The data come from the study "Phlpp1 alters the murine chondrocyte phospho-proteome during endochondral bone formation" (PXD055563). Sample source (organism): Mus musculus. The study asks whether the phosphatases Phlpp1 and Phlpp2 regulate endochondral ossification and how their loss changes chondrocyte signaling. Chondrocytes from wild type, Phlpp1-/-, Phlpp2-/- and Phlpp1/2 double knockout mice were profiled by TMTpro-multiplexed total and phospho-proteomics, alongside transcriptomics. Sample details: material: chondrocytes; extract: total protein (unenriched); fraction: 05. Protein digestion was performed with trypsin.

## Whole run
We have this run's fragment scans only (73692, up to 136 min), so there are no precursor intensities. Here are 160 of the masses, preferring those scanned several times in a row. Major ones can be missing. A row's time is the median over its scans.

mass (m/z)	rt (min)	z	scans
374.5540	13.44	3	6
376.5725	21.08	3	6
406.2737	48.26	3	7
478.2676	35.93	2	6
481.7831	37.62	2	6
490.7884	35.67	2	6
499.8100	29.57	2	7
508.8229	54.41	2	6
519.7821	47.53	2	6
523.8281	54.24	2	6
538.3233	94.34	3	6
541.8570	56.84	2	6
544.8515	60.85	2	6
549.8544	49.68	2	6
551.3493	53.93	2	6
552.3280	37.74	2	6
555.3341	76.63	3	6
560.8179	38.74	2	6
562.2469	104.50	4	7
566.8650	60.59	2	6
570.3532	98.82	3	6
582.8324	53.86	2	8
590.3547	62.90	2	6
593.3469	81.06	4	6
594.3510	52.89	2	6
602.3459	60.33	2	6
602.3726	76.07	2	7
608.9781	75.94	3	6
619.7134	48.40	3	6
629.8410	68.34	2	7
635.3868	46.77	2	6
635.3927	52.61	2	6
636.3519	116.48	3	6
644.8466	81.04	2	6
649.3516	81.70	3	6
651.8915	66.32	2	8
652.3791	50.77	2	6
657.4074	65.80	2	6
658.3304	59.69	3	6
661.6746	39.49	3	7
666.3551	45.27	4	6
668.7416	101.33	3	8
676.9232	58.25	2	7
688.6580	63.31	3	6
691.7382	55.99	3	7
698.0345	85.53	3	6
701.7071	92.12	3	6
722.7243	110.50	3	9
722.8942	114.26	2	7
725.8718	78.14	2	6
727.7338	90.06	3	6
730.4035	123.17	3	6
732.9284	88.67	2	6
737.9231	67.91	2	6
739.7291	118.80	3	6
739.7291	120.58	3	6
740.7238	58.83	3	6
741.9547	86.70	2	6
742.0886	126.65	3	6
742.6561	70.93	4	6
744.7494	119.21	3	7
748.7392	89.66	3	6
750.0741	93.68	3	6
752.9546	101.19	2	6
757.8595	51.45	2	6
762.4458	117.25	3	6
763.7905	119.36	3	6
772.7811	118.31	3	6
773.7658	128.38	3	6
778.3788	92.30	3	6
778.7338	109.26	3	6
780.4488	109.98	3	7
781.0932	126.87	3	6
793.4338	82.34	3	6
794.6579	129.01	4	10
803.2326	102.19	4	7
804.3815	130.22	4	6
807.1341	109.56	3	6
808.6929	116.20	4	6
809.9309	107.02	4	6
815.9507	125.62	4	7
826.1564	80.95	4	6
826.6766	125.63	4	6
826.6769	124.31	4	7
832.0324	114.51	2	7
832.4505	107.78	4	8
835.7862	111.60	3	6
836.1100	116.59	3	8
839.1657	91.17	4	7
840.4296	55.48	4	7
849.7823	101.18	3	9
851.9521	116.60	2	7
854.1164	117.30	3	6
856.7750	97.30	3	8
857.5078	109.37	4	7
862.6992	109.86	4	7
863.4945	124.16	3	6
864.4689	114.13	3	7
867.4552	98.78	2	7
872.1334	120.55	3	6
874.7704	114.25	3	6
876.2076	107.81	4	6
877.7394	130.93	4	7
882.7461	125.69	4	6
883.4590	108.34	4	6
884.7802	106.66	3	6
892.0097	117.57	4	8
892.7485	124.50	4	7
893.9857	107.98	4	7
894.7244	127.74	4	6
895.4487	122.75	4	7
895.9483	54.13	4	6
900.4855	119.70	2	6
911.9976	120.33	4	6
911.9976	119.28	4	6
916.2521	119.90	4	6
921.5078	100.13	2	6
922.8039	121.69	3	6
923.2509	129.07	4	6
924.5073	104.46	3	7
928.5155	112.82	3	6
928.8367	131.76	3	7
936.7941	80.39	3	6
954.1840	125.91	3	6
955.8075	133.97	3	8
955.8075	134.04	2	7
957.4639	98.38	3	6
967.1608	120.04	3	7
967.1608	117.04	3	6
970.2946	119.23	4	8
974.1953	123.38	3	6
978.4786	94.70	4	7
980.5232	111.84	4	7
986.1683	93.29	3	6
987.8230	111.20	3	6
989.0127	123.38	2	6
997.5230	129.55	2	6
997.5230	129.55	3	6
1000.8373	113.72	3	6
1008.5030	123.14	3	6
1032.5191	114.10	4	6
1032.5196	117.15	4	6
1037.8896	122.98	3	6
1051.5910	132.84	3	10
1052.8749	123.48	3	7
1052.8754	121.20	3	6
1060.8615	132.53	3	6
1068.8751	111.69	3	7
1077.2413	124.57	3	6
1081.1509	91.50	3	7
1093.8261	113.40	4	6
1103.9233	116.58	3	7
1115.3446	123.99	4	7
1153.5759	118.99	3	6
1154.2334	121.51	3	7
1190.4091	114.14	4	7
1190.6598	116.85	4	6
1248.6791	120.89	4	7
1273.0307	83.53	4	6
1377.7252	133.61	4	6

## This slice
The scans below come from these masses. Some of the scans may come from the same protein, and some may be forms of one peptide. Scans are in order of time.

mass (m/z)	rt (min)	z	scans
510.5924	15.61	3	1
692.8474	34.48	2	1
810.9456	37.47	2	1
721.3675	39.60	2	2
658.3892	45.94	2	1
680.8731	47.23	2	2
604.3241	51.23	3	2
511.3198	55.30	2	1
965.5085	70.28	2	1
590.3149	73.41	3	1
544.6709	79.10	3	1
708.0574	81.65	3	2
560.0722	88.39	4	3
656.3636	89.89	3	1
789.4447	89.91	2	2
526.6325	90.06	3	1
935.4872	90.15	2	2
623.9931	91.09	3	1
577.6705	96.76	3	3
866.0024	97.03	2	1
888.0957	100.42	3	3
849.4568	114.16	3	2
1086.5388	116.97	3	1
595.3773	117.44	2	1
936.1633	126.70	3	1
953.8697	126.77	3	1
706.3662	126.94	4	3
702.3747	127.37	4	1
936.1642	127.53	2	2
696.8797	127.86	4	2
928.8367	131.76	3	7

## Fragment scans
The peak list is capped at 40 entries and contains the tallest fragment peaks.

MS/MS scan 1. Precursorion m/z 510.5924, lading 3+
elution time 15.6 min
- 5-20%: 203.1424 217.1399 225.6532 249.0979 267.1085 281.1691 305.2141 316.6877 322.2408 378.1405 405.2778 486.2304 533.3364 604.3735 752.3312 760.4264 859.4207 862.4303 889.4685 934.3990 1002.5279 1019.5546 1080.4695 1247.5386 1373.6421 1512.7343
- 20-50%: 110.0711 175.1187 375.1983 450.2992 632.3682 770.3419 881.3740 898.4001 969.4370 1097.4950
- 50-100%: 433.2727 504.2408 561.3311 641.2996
Top candidate: [+304.2071]-QQAQEHEAER, probability 99%
Fragment annotation: 641.2996 y5; 433.2727 b1; 561.3311 b2; 504.2408 y4; 770.3419 y6; 375.1983 y3; 175.1187 y1; 632.3682 b3; 969.4370 y8; 898.4001 y7; 110.0711 imm H; 881.3740 y7-NH3; 1097.4950 y9; 305.2141 whole tag; 267.1085 int(EH); 760.4264 b4; 889.4685 b5; 1080.4695 y9-NH3; 752.3312 y6-H2O; 405.2778 a1; 486.2304 y4-H2O; 249.0979 int(EH-H2O); 533.3364 a2; 604.3735 a3

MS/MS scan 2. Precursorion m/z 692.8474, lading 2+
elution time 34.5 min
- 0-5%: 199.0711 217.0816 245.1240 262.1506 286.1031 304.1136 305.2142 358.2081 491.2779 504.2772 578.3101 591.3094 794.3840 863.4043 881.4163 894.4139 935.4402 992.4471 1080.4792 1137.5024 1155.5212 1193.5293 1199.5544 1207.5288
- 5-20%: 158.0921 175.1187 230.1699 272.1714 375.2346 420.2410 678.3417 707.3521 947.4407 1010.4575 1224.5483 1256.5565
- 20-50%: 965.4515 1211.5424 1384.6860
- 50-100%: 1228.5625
Top candidate: [+304.2071]-DASESSELSR, probability 99%
Fragment annotation: 965.4515 y9; 1384.6860 prec; 175.1187 y1; 678.3417 y6; 375.2346 y3; 1010.4575 b7; 707.3521 b4; 420.2410 b1; 947.4407 y9-H2O; 158.0921 y1-NH3; 245.1240 y2-NH3; 863.4043 b6-H2O; 578.3101 b3; 305.2142 whole tag; 262.1506 y2; 894.4139 y8; 491.2779 b2; 217.0816 int(SE); 304.1136 int(SES); 881.4163 b6; 358.2081 y3-NH3; 794.3840 b5; 591.3094 y5; 504.2772 y4; 286.1031 int(SES-H2O); 199.0711 int(SE-H2O); 992.4471 b7-H2O

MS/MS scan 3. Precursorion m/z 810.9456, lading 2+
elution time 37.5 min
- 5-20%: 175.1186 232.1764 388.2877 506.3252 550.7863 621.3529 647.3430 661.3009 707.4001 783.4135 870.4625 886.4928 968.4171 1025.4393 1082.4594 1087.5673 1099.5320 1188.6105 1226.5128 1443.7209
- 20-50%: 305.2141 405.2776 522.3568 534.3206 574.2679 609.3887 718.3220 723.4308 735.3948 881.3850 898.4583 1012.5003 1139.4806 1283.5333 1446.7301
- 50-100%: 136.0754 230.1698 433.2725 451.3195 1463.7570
Top candidate: [+304.2071]-QTSNYNSAK[+304.2071], probability 99%
Fragment annotation: 433.2725 b1; 136.0754 imm Y; 451.3195 y1; 305.2141 whole tag; 735.3948 b4; 609.3887 y3; 534.3206 b2; 522.3568 y2; 1012.5003 b6; 723.4308 y4; 405.2776 a1; 898.4583 b5; 870.4625 a5; 621.3529 b3; 1099.5320 b7; 707.4001 a4; 1087.5673 y7; 886.4928 y5; 1188.6105 y8; 506.3252 a2

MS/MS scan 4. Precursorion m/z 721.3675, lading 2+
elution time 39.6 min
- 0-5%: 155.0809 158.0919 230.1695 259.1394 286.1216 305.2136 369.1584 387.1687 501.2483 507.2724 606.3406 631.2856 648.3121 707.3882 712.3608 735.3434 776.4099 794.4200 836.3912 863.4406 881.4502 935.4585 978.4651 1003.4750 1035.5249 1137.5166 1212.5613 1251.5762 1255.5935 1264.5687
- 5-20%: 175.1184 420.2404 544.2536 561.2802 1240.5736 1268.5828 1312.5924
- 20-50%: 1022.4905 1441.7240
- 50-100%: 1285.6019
Top candidate: [+304.2071]-DSVTSSPGMTR, probability 99%
Fragment annotation: 1441.7240 prec; 1022.4905 y10; 175.1184 y1; 561.2802 y5; 544.2536 y5-NH3; 420.2404 b1; 606.3406 b3; 881.4502 b6; 507.2724 b2; 836.3912 y8; 863.4406 b6-H2O; 735.3434 y7; 648.3121 y6; 794.4200 b5; 707.3882 b4; 286.1216 int(PGM); 935.4585 y9; 1035.5249 b8; 387.1687 int(PGMT); 158.0919 y1-NH3; 776.4099 b5-H2O; 712.3608 prec-H2O++; 305.2136 whole tag; 259.1394 y2-NH3; 631.2856 y6-NH3

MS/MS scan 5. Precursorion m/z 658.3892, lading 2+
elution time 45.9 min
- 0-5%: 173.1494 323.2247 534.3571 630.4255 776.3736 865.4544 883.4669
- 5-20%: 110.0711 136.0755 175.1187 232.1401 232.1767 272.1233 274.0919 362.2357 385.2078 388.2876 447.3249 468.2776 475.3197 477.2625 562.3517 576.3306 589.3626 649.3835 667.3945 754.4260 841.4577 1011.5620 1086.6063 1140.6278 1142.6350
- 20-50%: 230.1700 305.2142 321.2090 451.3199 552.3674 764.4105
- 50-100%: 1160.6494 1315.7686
Top candidate: [+304.2071]-GLSSDTK[+304.2071], probability 90%
Fragment annotation: 1315.7686 prec; 305.2142 whole tag; 764.4105 b5; 552.3674 y2; 451.3199 y1; 362.2357 b1; 475.3197 b2; 562.3517 b3; 841.4577 y5; 754.4260 y4; 447.3249 a2; 649.3835 b4; 667.3945 y3; 865.4544 b6; 534.3571 a3

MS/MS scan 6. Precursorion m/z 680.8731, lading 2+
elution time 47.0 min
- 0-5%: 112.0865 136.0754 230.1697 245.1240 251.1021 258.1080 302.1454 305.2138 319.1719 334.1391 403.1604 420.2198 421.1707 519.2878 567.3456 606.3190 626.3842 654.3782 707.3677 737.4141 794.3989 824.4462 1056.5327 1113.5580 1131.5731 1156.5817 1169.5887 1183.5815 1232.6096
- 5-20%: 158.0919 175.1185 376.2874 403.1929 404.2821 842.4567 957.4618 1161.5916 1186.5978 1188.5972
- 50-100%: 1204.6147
Top candidate: [+304.2071]-VYSTSVTGSR, probability 99%
Fragment annotation: 175.1185 y1; 404.2821 b1; 957.4618 y9; 376.2874 a1; 403.1929 y4-NH3; 158.0919 y1-NH3; 842.4567 b5; 824.4462 b5-H2O; 305.2138 whole tag; 319.1719 y3; 567.3456 b2; 136.0754 imm Y; 420.2198 y4; 794.3989 y8; 606.3190 y6; 302.1454 y3-NH3; 245.1240 y2-NH3; 654.3782 b3; 737.4141 b4-H2O; 707.3677 y7; 519.2878 y5; 626.3842 a3; 112.0865 imm R-NH3

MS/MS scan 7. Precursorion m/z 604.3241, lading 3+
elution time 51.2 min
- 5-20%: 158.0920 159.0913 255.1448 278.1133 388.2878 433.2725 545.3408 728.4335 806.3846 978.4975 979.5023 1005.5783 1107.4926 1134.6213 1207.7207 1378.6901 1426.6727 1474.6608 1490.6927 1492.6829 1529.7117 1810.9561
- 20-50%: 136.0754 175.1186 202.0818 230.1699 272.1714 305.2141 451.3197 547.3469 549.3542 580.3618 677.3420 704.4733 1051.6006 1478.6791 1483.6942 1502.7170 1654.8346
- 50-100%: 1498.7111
Top candidate: [+304.2071]-QEDEWDK[+304.2071]PR, probability 99%
Fragment annotation: 175.1186 y1; 704.4733 y3; 305.2141 whole tag; 272.1714 y2; 677.3420 b3; 255.1448 y2-NH3; 806.3846 b4; 1134.6213 y6; 159.0913 imm W; 1107.4926 b6; 433.2725 b1; 1378.6901 y8; 1005.5783 y5; 158.0920 y1-NH3; 1810.9561 prec

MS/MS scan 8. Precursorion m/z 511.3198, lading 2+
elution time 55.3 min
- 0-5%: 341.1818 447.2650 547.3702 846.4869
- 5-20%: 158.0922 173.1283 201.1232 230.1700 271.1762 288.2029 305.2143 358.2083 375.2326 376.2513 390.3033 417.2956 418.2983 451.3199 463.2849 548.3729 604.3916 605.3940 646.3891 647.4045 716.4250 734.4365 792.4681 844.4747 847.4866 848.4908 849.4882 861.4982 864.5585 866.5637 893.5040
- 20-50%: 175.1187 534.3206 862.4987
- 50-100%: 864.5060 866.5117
Top candidate: [+304.2071]-ASAISIR, probability 85%; alternatively [+304.2071]-ASAISLR, probability 15%
Fragment annotation for the leading candidate: 175.1187 y1; 534.3206 b3; 463.2849 b2; 305.2143 whole tag; 734.4365 b5; 647.4045 b4; 716.4250 b5-H2O; 158.0922 y1-NH3; 375.2326 y3; 376.2513 b1; 646.3891 y6; 271.1762 y2-NH3; 288.2029 y2; 358.2083 y3-NH3

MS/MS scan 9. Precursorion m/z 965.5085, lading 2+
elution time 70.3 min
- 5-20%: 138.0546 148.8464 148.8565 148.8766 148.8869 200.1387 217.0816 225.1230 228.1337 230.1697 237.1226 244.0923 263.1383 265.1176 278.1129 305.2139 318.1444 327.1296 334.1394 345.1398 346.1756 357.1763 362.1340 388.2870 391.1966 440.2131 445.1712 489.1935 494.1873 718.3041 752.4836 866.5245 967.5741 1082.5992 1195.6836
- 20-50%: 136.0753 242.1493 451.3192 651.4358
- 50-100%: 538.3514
Top candidate: LQDTYNLDTNTISK[+304.2071], probability 99%
Fragment annotation: 538.3514 y2; 451.3192 y1; 136.0753 imm Y; 242.1493 b2; 651.4358 y3; 752.4836 y4; 278.1129 int(YN); 244.0923 int(QD); 1082.5992 y7; 305.2139 whole tag; 327.1296 int(QDT-H2O); 967.5741 y6; 357.1763 b3; 237.1226 int(TY-CO); 866.5245 y5; 225.1230 b2-NH3; 217.0816 int(DT); 345.1398 int(QDT); 200.1387 int(NL-CO); 265.1176 int(TY); 228.1337 int(NL); 1195.6836 y8; 718.3041 b6-NH3; 494.1873 int(DTYN); 440.2131 b4-H2O; 391.1966 int(YNL)

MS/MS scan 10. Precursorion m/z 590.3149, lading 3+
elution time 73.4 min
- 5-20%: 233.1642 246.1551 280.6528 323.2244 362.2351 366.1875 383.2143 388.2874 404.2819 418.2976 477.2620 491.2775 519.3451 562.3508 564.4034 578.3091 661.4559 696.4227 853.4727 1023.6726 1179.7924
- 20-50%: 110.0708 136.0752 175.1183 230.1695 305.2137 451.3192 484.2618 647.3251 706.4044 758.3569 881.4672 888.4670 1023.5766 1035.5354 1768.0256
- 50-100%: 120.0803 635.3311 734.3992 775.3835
Top candidate: [+304.2071]-GDTGVFLQYTHAR, probability 99%
Fragment annotation: 635.3311 b4; 734.3992 b5; 120.0803 imm F; 775.3835 y6; 647.3251 y5; 888.4670 y7; 881.4672 b6; 706.4044 a5; 305.2137 whole tag; 484.2618 y4; 1035.5354 y8; 136.0752 imm Y; 110.0708 imm H; 175.1183 y1; 758.3569 y6-NH3; 477.2620 b2; 383.2143 y3; 578.3091 b3; 853.4727 a6; 362.2351 b1; 366.1875 y3-NH3; 246.1551 y2

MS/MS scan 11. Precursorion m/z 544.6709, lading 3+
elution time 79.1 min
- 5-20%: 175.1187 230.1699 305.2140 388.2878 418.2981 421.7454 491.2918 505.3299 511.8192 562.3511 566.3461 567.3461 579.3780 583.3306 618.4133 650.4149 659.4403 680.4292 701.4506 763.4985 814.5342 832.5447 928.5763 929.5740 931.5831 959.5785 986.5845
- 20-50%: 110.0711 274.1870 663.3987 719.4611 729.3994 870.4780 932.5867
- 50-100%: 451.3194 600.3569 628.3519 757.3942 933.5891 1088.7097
Top candidate: [+304.2071]-LSLTLHPDK[+304.2071], probability 99%
Fragment annotation: 451.3194 y1; 663.3987 y3; 110.0711 imm H; 719.4611 b4; 701.4506 b4-H2O; 418.2981 b1; 305.2140 whole tag; 832.5447 b5; 618.4133 b3; 505.3299 b2; 814.5342 b5-H2O; 566.3461 y2
Looks chimeric with: [+304.2071]-WHELLAQK[+304.2071] (3+, m/z 545.00): 579.3780 y2; 628.3519 b2; 650.4149 y3; 757.3942 b3; 763.4985 y4; 870.4780 b4

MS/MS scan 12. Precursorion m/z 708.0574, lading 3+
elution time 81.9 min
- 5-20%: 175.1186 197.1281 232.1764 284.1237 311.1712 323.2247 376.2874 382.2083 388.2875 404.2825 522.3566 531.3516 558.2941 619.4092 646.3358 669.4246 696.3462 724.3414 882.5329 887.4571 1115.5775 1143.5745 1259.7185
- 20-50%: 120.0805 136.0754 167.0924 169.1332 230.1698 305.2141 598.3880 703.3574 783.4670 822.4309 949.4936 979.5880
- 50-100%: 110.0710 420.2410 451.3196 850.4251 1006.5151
Top candidate: [+304.2071]-DPEGFVGHPVNAFK[+304.2071], probability 99%
Fragment annotation: 420.2410 b1; 110.0710 imm H; 451.3196 y1; 1006.5151 b7; 850.4251 b5; 703.3574 b4; 979.5880 y6; 783.4670 y4; 598.3880 y2; 822.4309 a5; 120.0805 imm F; 305.2141 whole tag; 949.4936 b6; 169.1332 int(PV-CO); 669.4246 y3; 311.1712 int(PVN); 1143.5745 b8; 646.3358 b3; 197.1281 int(PV); 382.2083 int(PVNA); 882.5329 y5; 1115.5775 a8; 284.1237 int(PEG)

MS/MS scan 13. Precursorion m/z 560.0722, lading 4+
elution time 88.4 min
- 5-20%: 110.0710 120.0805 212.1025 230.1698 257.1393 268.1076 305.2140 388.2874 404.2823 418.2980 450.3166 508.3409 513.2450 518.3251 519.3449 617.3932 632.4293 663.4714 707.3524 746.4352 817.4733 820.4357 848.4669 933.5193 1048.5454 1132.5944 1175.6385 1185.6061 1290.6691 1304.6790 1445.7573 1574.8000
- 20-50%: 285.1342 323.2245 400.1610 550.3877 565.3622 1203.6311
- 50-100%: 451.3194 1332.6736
Top candidate: [+304.2071]-FHDIISDAEIEIVK[+304.2071], probability 99%
Fragment annotation: 451.3194 y1; 1332.6736 b9; 550.3877 y2; 1203.6311 b8; 1574.8000 b11; 1445.7573 b10; 305.2140 whole tag; 663.4714 y3; 1132.5944 b7; 1175.6385 a8; 110.0710 imm H; 1304.6790 a9; 120.0805 imm F

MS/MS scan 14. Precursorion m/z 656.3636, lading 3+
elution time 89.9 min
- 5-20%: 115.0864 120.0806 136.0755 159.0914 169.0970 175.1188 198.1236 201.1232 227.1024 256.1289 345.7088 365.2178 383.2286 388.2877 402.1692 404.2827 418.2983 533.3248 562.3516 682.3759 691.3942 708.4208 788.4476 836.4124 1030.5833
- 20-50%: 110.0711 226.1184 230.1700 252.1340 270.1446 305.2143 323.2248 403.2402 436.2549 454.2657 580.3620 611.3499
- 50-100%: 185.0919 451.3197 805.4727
Top candidate: [+42.0106]-AAAPATLALDPQPQEK[+304.2071], probability 90%
Fragment annotation: 451.3197 y1; 805.4727 y4; 185.0919 b2; 580.3620 y2; 226.1184 int(PQ); 252.1340 int(PAT-H2O); 270.1446 int(PAT); 305.2143 whole tag; 403.2402 y4++; 454.2657 int(PATLA); 169.0970 int(AP); 256.1289 b3; 708.4208 y3; 788.4476 y4-NH3; 1030.5833 y6; 562.3516 y2-H2O; 198.1236 int(PQ-CO); 383.2286 int(PATL); 691.3942 y3-NH3; 345.7088 y3-H2O++

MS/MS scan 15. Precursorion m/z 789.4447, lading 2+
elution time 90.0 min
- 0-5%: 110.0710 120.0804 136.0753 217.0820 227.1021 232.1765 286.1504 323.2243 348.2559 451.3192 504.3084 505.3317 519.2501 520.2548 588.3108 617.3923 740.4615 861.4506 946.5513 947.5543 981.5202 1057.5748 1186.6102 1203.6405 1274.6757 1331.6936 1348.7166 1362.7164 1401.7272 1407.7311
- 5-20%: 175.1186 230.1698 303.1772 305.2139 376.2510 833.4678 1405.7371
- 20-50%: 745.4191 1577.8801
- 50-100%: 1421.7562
Top candidate: [+304.2071]-AQLTDLLSEQR, probability 99%
Fragment annotation: 745.4191 y6; 1577.8801 prec; 303.1772 y2; 833.4678 b5; 175.1186 y1; 305.2139 whole tag; 376.2510 b1; 504.3084 b2; 348.2559 a1; 947.5543 b6 13C; 946.5513 b6; 286.1504 y2-NH3; 617.3923 b3; 519.2501 y4

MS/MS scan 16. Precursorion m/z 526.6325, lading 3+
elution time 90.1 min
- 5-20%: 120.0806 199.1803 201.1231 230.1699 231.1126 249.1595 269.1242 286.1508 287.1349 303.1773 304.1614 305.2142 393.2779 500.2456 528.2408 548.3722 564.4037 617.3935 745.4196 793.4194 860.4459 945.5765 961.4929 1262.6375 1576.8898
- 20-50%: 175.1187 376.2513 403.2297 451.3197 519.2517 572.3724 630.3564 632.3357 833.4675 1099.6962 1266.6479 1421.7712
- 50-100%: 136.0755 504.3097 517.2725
The same neutral mass as scan 15, at another charge and at about the same time. Recurring here: scan 15's b1, b2, b3, b5, y1, y2, y4 and y6.
Top candidate: [+304.2071]-AQLTDLLSEQR, probability 99%
Fragment annotation: 504.3097 b2; 519.2517 y4; 833.4675 b5; 175.1187 y1; 632.3357 y5; 376.2513 b1; 860.4459 y7; 303.1773 y2; 745.4196 y6; 305.2142 whole tag; 617.3935 b3; 961.4929 y8; 286.1508 y2-NH3

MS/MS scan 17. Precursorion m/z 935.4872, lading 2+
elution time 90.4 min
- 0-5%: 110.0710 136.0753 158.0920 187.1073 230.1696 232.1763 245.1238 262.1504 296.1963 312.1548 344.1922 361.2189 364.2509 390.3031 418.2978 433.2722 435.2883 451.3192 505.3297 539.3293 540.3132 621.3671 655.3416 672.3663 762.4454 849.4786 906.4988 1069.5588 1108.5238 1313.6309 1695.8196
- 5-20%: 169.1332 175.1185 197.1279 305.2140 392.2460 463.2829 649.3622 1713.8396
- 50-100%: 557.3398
Top candidate: [+304.2071]-SAWLSGYEDPVVSR, probability 99%
Fragment annotation: 557.3398 y5; 197.1279 int(PV); 463.2829 b2; 175.1185 y1; 392.2460 b1; 649.3622 b3; 305.2140 whole tag; 169.1332 int(PV-CO); 621.3671 a3; 540.3132 y5-NH3; 296.1963 int(PVV); 539.3293 y5-H2O; 1313.6309 b9; 762.4454 b4; 344.1922 y3-NH3; 245.1238 y2-NH3; 849.4786 b5; 262.1504 y2; 364.2509 a1; 1108.5238 y10; 136.0753 imm Y; 158.0920 y1-NH3; 361.2189 y3; 312.1548 int(DPV); 435.2883 a2; 672.3663 y6; 906.4988 b6; 187.1073 int(VS); 655.3416 y6-NH3; 1069.5588 b7

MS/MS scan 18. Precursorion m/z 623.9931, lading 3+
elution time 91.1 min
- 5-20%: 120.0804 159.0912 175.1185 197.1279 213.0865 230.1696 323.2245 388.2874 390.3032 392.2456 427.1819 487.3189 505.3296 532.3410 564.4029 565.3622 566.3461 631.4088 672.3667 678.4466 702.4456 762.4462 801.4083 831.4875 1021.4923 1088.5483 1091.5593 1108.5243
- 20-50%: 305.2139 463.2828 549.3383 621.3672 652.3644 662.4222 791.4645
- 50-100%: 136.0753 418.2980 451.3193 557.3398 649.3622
Same neutral mass as scan 17, in a different charge state. Recurring here: scan 17's b1, b2, b3, b4, y1, y5, y6 and y10.
Top candidate: [+304.2071]-SAWLSGYEDPVVSR, probability 99%
Fragment annotation: 557.3398 y5; 649.3622 b3; 136.0753 imm Y; 463.2828 b2; 305.2139 whole tag; 621.3672 a3; 1108.5243 y10; 392.2456 b1; 213.0865 int(DP); 175.1185 y1; 672.3667 y6; 159.0912 imm W; 801.4083 y7; 1021.4923 y9; 197.1279 int(PV); 762.4462 b4

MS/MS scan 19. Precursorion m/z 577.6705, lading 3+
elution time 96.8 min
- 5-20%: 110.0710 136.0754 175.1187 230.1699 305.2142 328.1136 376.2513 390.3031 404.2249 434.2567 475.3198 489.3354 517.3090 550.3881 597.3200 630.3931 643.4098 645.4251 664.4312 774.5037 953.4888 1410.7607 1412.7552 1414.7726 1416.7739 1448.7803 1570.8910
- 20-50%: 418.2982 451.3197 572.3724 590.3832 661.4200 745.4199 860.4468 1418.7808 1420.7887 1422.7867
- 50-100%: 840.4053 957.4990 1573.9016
Top candidate: [+304.2071]-IATALPDDIITQR, probability 99%
Fragment annotation: 957.4990 y8; 661.4200 b4; 590.3832 b3; 418.2982 b1; 860.4468 y7; 572.3724 b3-H2O; 745.4199 y6; 630.3931 y5; 328.1136 int(PDD); 517.3090 y4; 305.2142 whole tag; 489.3354 b2; 643.4098 b4-H2O; 175.1187 y1; 774.5037 b5; 404.2249 y3; 390.3031 a1

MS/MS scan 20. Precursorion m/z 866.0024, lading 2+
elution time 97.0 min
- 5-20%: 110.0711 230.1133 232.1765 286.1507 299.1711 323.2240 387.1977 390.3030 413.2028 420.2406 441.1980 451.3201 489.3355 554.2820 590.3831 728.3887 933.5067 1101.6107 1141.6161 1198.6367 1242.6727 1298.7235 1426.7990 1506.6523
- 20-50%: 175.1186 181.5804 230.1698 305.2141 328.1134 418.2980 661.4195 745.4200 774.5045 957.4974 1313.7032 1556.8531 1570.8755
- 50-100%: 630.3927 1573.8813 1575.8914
The same neutral mass as scan 19, in a different charge state and at about the same time. Shared peaks include scan 19's b2, b3, b4, b5, y1, y5, y6 and y8.
Top candidate: [+304.2071]-IATALPDDIITQR, probability 99%
Fragment annotation: 630.3927 y5; 745.4200 y6; 175.1186 y1; 305.2141 whole tag; 418.2980 b1; 328.1134 int(PDD); 957.4974 y8; 774.5045 b5; 1313.7032 y12; 661.4195 b4; 390.3030 a1; 554.2820 int(PDDII); 489.3355 b2; 590.3831 b3; 441.1980 int(LPDD); 1242.6727 y11; 387.1977 y3-NH3; 1141.6161 y10; 230.1133 int(TQ); 1101.6107 b8; 286.1507 y2-NH3; 728.3887 y6-NH3

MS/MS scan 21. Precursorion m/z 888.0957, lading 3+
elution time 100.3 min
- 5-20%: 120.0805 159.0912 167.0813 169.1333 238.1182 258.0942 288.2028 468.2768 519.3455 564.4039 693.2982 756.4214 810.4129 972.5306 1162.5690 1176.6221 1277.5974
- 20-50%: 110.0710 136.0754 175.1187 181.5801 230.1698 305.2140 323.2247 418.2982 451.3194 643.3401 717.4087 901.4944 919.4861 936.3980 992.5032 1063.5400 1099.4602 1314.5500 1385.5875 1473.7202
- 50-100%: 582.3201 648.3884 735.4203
Top candidate: [+304.2071]-YNPMYSEPVDQDYLPEELR, probability 99%
Fragment annotation: 582.3201 b2; 175.1187 y1; 136.0754 imm Y; 643.3401 y5; 1473.7202 y12; 305.2140 whole tag; 919.4861 y7; 810.4129 b4; 288.2028 y2; 1277.5974 y10; 468.2768 b1; 1162.5690 y9; 756.4214 y6
Looks chimeric with: [+304.2071]-LTESPC[+57.0215]ALVASQYGWSGNMER (3+, m/z 887.43): 519.3455 b2; 648.3884 b3; 693.2982 y6; 735.4203 b4; 936.3980 y8; 992.5032 b6; 1063.5400 b7; 1099.4602 y9; 1176.6221 b8; 1314.5500 y11; 1385.5875 y12

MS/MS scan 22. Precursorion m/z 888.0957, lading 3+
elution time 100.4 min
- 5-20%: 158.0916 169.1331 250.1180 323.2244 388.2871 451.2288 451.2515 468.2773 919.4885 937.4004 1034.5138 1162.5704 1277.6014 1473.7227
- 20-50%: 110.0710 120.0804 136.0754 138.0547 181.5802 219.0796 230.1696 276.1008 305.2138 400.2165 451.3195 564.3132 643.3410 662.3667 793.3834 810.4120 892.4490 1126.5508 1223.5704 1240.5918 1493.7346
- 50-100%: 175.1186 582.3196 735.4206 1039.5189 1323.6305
The same precursor as scan 21 and at about the same time. The peaks in common include scan 21's b2, b4, y1, y5, y7, y9, y10 and y12.
Top candidate: [+304.2071]-YNPMYSEPVDQDYLPEELR, probability 99%
Fragment annotation: 582.3196 b2; 175.1186 y1; 136.0754 imm Y; 564.3132 b2-H2O; 793.3834 b4-NH3; 400.2165 y3-NH3; 643.3410 y5; 305.2138 whole tag; 810.4120 b4; 1473.7227 y12; 468.2773 b1; 1162.5704 y9; 1277.6014 y10; 919.4885 y7; 158.0916 y1-NH3; 1034.5138 y8

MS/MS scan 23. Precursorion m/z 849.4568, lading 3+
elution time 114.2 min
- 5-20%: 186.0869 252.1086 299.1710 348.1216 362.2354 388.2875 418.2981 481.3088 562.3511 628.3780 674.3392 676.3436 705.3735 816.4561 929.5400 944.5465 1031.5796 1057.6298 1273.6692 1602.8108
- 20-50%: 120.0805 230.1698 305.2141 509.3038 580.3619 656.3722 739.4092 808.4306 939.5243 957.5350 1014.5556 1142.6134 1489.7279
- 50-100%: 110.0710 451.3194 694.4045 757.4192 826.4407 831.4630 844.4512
Top candidate: [+304.2071]-GFFTSIGQMTDLIHNEK[+304.2071], probability 99%
Fragment annotation: 844.4512 b5; 831.4630 y4; 826.4407 b5-H2O; 694.4045 y3; 110.0710 imm H; 451.3194 y1; 757.4192 b4; 656.3722 b3; 509.3038 b2; 957.5350 b6; 580.3619 y2; 939.5243 b6-H2O; 1014.5556 b7; 1142.6134 b8; 305.2141 whole tag; 1489.7279 b11; 739.4092 b4-H2O; 120.0805 imm F; 362.2354 b1; 252.1086 int(HN); 929.5400 a6; 186.0869 int(GQ); 628.3780 a3; 944.5465 y5; 816.4561 a5; 481.3088 a2; 1057.6298 y6; 1602.8108 b12; 348.1216 int(MTD); 562.3511 y2-H2O; 299.1710 int(IGQ)

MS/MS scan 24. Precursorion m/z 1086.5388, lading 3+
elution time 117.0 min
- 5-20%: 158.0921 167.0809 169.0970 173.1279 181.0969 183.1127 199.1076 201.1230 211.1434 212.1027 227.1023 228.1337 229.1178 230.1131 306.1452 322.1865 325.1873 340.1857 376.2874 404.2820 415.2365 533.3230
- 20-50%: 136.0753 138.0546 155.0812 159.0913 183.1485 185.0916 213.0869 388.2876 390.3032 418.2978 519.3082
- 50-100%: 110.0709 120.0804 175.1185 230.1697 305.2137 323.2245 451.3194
Top candidate: no confident match

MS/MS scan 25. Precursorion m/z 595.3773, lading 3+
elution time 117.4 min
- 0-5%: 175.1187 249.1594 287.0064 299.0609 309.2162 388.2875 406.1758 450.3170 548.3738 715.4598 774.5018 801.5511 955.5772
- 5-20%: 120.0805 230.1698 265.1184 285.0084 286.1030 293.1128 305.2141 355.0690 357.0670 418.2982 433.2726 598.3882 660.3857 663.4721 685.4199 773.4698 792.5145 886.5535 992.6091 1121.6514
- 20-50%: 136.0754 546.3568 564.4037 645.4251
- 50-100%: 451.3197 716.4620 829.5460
Top candidate: [+304.2071]-QLVAIYEVLK[+304.2071], probability 99%
Fragment annotation: 716.4620 b4; 451.3197 y1; 829.5460 b5; 564.4037 y2; 645.4251 b3; 136.0754 imm Y; 546.3568 b2; 663.4721 y3; 293.1128 int(YE); 433.2726 b1; 1121.6514 b7; 305.2141 whole tag; 792.5145 y4; 992.6091 b6; 265.1184 int(YE-CO); 955.5772 y5; 774.5018 y4-H2O; 801.5511 a5

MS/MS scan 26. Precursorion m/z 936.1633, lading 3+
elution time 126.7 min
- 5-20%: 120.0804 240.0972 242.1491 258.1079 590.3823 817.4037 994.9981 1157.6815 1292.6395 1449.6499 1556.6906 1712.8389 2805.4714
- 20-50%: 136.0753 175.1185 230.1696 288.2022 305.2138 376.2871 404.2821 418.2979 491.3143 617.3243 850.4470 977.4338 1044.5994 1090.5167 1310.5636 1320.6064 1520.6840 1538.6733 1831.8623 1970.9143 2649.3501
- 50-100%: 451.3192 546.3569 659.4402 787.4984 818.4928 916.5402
Top candidate: [+304.2071]-VSVLDYLSYAVYQQGDLDK[+304.2071] + a sodium ion in place of a proton (+21.982 Da) (site open), probability 40%
Fragment annotation: 451.3192 y1; 818.4928 b5; 305.2138 whole tag; 404.2821 b1; 136.0753 imm Y; 376.2871 a1; 491.3143 b2; 590.3823 b3; 1712.8389 y12; 1292.6395 y8; 994.9981 y14++

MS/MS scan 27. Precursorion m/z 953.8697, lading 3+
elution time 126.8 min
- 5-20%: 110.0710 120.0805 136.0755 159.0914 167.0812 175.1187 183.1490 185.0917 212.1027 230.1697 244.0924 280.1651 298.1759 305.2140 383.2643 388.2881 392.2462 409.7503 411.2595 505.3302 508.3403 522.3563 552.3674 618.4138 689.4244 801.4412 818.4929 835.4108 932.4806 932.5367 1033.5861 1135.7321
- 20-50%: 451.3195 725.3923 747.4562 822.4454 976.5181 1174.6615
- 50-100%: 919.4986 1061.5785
Top candidate: [+304.2071]-SLLEANEIPSLILWGPPGC[+57.0215]GK[+304.2071], probability 99%
Fragment annotation: 1061.5785 b7; 919.4986 y6; 1174.6615 b8; 747.4562 b4; 451.3195 y1; 822.4454 y5; 976.5181 y7; 725.3923 y4; 818.4929 b5; 298.1759 int(IPS); 280.1651 int(IPS-H2O); 618.4138 b3; 392.2462 b1; 505.3302 b2; 167.0812 int(PS-H2O); 932.5367 b6; 305.2140 whole tag; 508.3403 y2; 411.2595 int(IPSL); 185.0917 int(PS); 1033.5861 a7; 159.0914 imm W; 244.0924 int(NE)

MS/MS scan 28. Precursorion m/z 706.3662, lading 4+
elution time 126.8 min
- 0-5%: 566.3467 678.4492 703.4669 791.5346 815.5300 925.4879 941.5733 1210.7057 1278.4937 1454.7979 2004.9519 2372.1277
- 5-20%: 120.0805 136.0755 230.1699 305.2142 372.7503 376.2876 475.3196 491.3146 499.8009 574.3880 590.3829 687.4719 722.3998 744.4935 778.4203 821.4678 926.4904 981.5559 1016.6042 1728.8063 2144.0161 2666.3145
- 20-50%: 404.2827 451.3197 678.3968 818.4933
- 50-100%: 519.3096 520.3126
Top candidate: [+304.2071]-VSVLDYLSYAVYQQGDLDK[+304.2071] with a calcium ion in place of two protons (+37.947 Da); the site is not settled, probability 90%
Fragment annotation: 404.2827 b1; 818.4933 b5; 451.3197 y1; 136.0755 imm Y; 590.3829 b3; 491.3146 b2; 305.2142 whole tag; 376.2876 a1; 2144.0161 b16; 1728.8063 y12; 981.5559 b6; 2372.1277 b18; 703.4669 b4; 2004.9519 y14; 566.3467 y2

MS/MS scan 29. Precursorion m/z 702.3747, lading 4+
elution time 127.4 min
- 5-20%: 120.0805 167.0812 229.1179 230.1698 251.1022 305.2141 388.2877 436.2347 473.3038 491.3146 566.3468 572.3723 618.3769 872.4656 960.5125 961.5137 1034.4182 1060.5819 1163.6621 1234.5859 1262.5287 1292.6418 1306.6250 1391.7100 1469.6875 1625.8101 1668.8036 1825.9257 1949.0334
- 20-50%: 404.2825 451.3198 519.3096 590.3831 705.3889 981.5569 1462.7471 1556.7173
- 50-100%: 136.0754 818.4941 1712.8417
Compared with scan 28, the neutral mass is about 15.97 Da lighter. Shared peaks include scan 28's b1, b2, b3, b5, b6, y1 and y2. Moved by the same mass: scan 28's y12 to 1712.8417.
Top candidate: [+304.2071]-VSVLDYLSYAVYQQGDLDK[+304.2071] with a sodium ion in place of a proton (+21.982 Da) (unlocalised), probability 90%
Fragment annotation: 818.4941 b5; 136.0754 imm Y; 1712.8417 y12; 590.3831 b3; 451.3198 y1; 1462.7471 y10; 981.5569 b6; 404.2825 b1; 1391.7100 y9; 1625.8101 y11; 491.3146 b2; 1292.6418 y8; 566.3468 y2; 305.2141 whole tag; 1825.9257 y13; 1163.6621 b8-H2O; 251.1022 int(SY); 229.1179 int(LD); 572.3723 b3-H2O; 473.3038 b2-H2O

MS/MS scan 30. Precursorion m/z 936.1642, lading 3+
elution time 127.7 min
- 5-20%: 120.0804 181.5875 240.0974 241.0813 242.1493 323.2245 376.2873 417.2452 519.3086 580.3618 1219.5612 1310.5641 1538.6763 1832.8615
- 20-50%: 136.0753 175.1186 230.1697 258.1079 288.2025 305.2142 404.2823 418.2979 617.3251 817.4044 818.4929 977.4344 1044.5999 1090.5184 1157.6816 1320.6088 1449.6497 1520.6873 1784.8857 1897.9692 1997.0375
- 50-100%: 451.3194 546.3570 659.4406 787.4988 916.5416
Top candidate: [+304.2071]-VSVLDYLSYAVYQQGDLDK[+304.2071] plus a sodium ion in place of a proton (+21.982 Da), site not determined, probability 35%
Fragment annotation: 451.3194 y1; 305.2142 whole tag; 404.2823 b1; 818.4929 b5; 136.0753 imm Y; 376.2873 a1

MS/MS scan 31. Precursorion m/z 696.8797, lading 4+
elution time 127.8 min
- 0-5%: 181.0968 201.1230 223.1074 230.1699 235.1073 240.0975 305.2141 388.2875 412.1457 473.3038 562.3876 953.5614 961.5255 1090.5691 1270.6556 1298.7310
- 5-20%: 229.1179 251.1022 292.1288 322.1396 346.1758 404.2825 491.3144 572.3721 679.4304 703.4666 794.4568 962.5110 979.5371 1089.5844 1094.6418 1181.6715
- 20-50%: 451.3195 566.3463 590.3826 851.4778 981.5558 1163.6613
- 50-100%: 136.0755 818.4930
Compared with scan 29, the neutral mass is about 21.98 Da lighter. Shared peaks include that scan's b1, b2, b3, b5, b6, y1 and y2. Moved by the same mass: scan 29's y8 to 1270.6556.
Top candidate: [+304.2071]-VSVLDYLSYAVYQQGDLDK[+304.2071], probability 99%
Fragment annotation: 818.4930 b5; 136.0755 imm Y; 566.3463 y2; 981.5558 b6; 451.3195 y1; 590.3826 b3; 1163.6613 b8-H2O; 851.4778 y5; 703.4666 b4; 679.4304 y3; 322.1396 int(SYA); 491.3144 b2; 251.1022 int(SY); 404.2825 b1; 292.1288 int(YQ); 1094.6418 b7; 979.5371 y6; 1181.6715 b8; 229.1179 int(LD); 794.4568 y4; 962.5110 y6-NH3; 572.3721 b3-H2O; 1089.5844 y7-H2O; 305.2141 whole tag; 961.5255 y6-H2O; 201.1230 int(LS); 1270.6556 y8; 953.5614 a6; 223.1074 int(SY-CO); 235.1073 int(YA); 1090.5691 y7-NH3; 473.3038 b2-H2O; 562.3876 a3

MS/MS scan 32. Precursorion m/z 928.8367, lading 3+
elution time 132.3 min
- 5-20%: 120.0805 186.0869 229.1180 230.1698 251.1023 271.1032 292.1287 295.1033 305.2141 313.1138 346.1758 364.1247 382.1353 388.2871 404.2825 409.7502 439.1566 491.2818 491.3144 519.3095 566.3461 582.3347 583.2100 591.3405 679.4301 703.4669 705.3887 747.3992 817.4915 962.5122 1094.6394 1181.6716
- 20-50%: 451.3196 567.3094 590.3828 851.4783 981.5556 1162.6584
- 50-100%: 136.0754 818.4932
Same neutral mass as scan 31, at another charge, but 5 min later. The peaks in common include that scan's b5, b6, b7, b8, y1, y2, y3 and y5.
Top candidate: [+304.2071]-VSVLDYLSYAVYQQGDLDK[+304.2071], probability 99%
Fragment annotation: 818.4932 b5; 136.0754 imm Y; 451.3196 y1; 981.5556 b6; 590.3828 b3; 851.4783 y5; 566.3461 y2; 703.4669 b4; 404.2825 b1; 679.4301 y3; 305.2141 whole tag; 1094.6394 b7; 491.3144 b2; 962.5122 y6-NH3; 229.1180 int(LD); 186.0869 int(QG); 1181.6716 b8; 251.1023 int(SY); 292.1287 int(YQ)

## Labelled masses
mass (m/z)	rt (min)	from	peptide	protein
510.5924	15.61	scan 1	[+304.2071]-QQAQEHEAER	Rabep2
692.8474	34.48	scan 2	[+304.2071]-DASESSELSR	Rabep2
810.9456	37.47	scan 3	[+304.2071]-QTSNYNSAK[+304.2071]	Riok1
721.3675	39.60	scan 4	[+304.2071]-DSVTSSPGMTR	Dnajc1
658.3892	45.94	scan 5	[+304.2071]-GLSSDTK[+304.2071]	-
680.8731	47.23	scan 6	[+304.2071]-VYSTSVTGSR	Sh3bgrl3
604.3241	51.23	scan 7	[+304.2071]-QEDEWDK[+304.2071]PR	P4ha1
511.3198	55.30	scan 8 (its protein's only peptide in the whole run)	[+304.2071]-ASAISIR	Pcnp (rests on one peptide)
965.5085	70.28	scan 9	LQDTYNLDTNTISK[+304.2071]	P4ha1
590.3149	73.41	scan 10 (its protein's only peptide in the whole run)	[+304.2071]-GDTGVFLQYTHAR	Rars2 (rests on one peptide)
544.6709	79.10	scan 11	[+304.2071]-LSLTLHPDK[+304.2071]	Dnajc1
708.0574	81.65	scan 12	[+304.2071]-DPEGFVGHPVNAFK[+304.2071]	P4ha1
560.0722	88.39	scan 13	[+304.2071]-FHDIISDAEIEIVK[+304.2071]	P4ha1
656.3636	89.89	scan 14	[+42.0106]-AAAPATLALDPQPQEK[+304.2071]	Rabep2
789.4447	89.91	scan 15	[+304.2071]-AQLTDLLSEQR	Rabep2
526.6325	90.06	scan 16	[+304.2071]-AQLTDLLSEQR	Rabep2
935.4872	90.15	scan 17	[+304.2071]-SAWLSGYEDPVVSR	P4ha1
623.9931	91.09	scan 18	[+304.2071]-SAWLSGYEDPVVSR	P4ha1
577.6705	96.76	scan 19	[+304.2071]-IATALPDDIITQR	Dnajc1
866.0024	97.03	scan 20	[+304.2071]-IATALPDDIITQR	Dnajc1
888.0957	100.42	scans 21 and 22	[+304.2071]-YNPMYSEPVDQDYLPEELR	Wrnip1
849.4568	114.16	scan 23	[+304.2071]-GFFTSIGQMTDLIHNEK[+304.2071]	P4ha1
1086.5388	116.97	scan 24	unknown	-
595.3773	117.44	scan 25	[+304.2071]-QLVAIYEVLK[+304.2071]	Dnajc1
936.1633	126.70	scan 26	[+304.2071]-VSVLDYLSYAVYQQGDLDK[+304.2071] with a sodium ion in place of a proton (+21.982 Da); the site is not settled (only a guess)	P4ha1, if the peptide is right
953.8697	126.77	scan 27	[+304.2071]-SLLEANEIPSLILWGPPGC[+57.0215]GK[+304.2071]	Wrnip1
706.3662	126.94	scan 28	[+304.2071]-VSVLDYLSYAVYQQGDLDK[+304.2071] with a calcium ion in place of two protons (+37.947 Da) (unlocalised)	P4ha1
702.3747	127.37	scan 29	[+304.2071]-VSVLDYLSYAVYQQGDLDK[+304.2071], carrying a sodium ion in place of a proton (+21.982 Da) at an undetermined site	P4ha1
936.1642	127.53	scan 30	[+304.2071]-VSVLDYLSYAVYQQGDLDK[+304.2071] + a sodium ion in place of a proton (+21.982 Da) (site open) (only a guess)	P4ha1, if the peptide is right
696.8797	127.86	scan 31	[+304.2071]-VSVLDYLSYAVYQQGDLDK[+304.2071]	P4ha1
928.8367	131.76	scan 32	[+304.2071]-VSVLDYLSYAVYQQGDLDK[+304.2071]	P4ha1

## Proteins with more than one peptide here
- Scans 1, 2, 14, 15 and 16: 4 peptides of Rab GTPase-binding effector protein 2 (Rabep2, Q91WG2). These scans cover residues 2-17, 20-29, 417-426 and 483-493 of its 554 residues.
- Scans 4, 11, 19, 20 and 25: 4 peptides of DnaJ homolog subfamily C member 1 (Dnajc1, Q61712). These scans cover residues 84-92, 104-113, 374-384 and 400-412 of its 552 residues.
- Scans 7, 9, 12, 13, 17, 18, 23, 28, 29, 31 and 32: 7 peptides of Prolyl 4-hydroxylase subunit alpha-1 (P4ha1, Q60715). These scans cover residues 20-36, 73-86, 137-150, 205-223, 328-336, 340-353 and 383-396 of its 534 residues. Scans 26 and 30 may belong here too.
- Scans 21, 22 and 27: 2 peptides of ATPase WRNIP1 (Wrnip1, Q91XU0). These scans cover residues 249-269 and 632-650 of its 660 residues.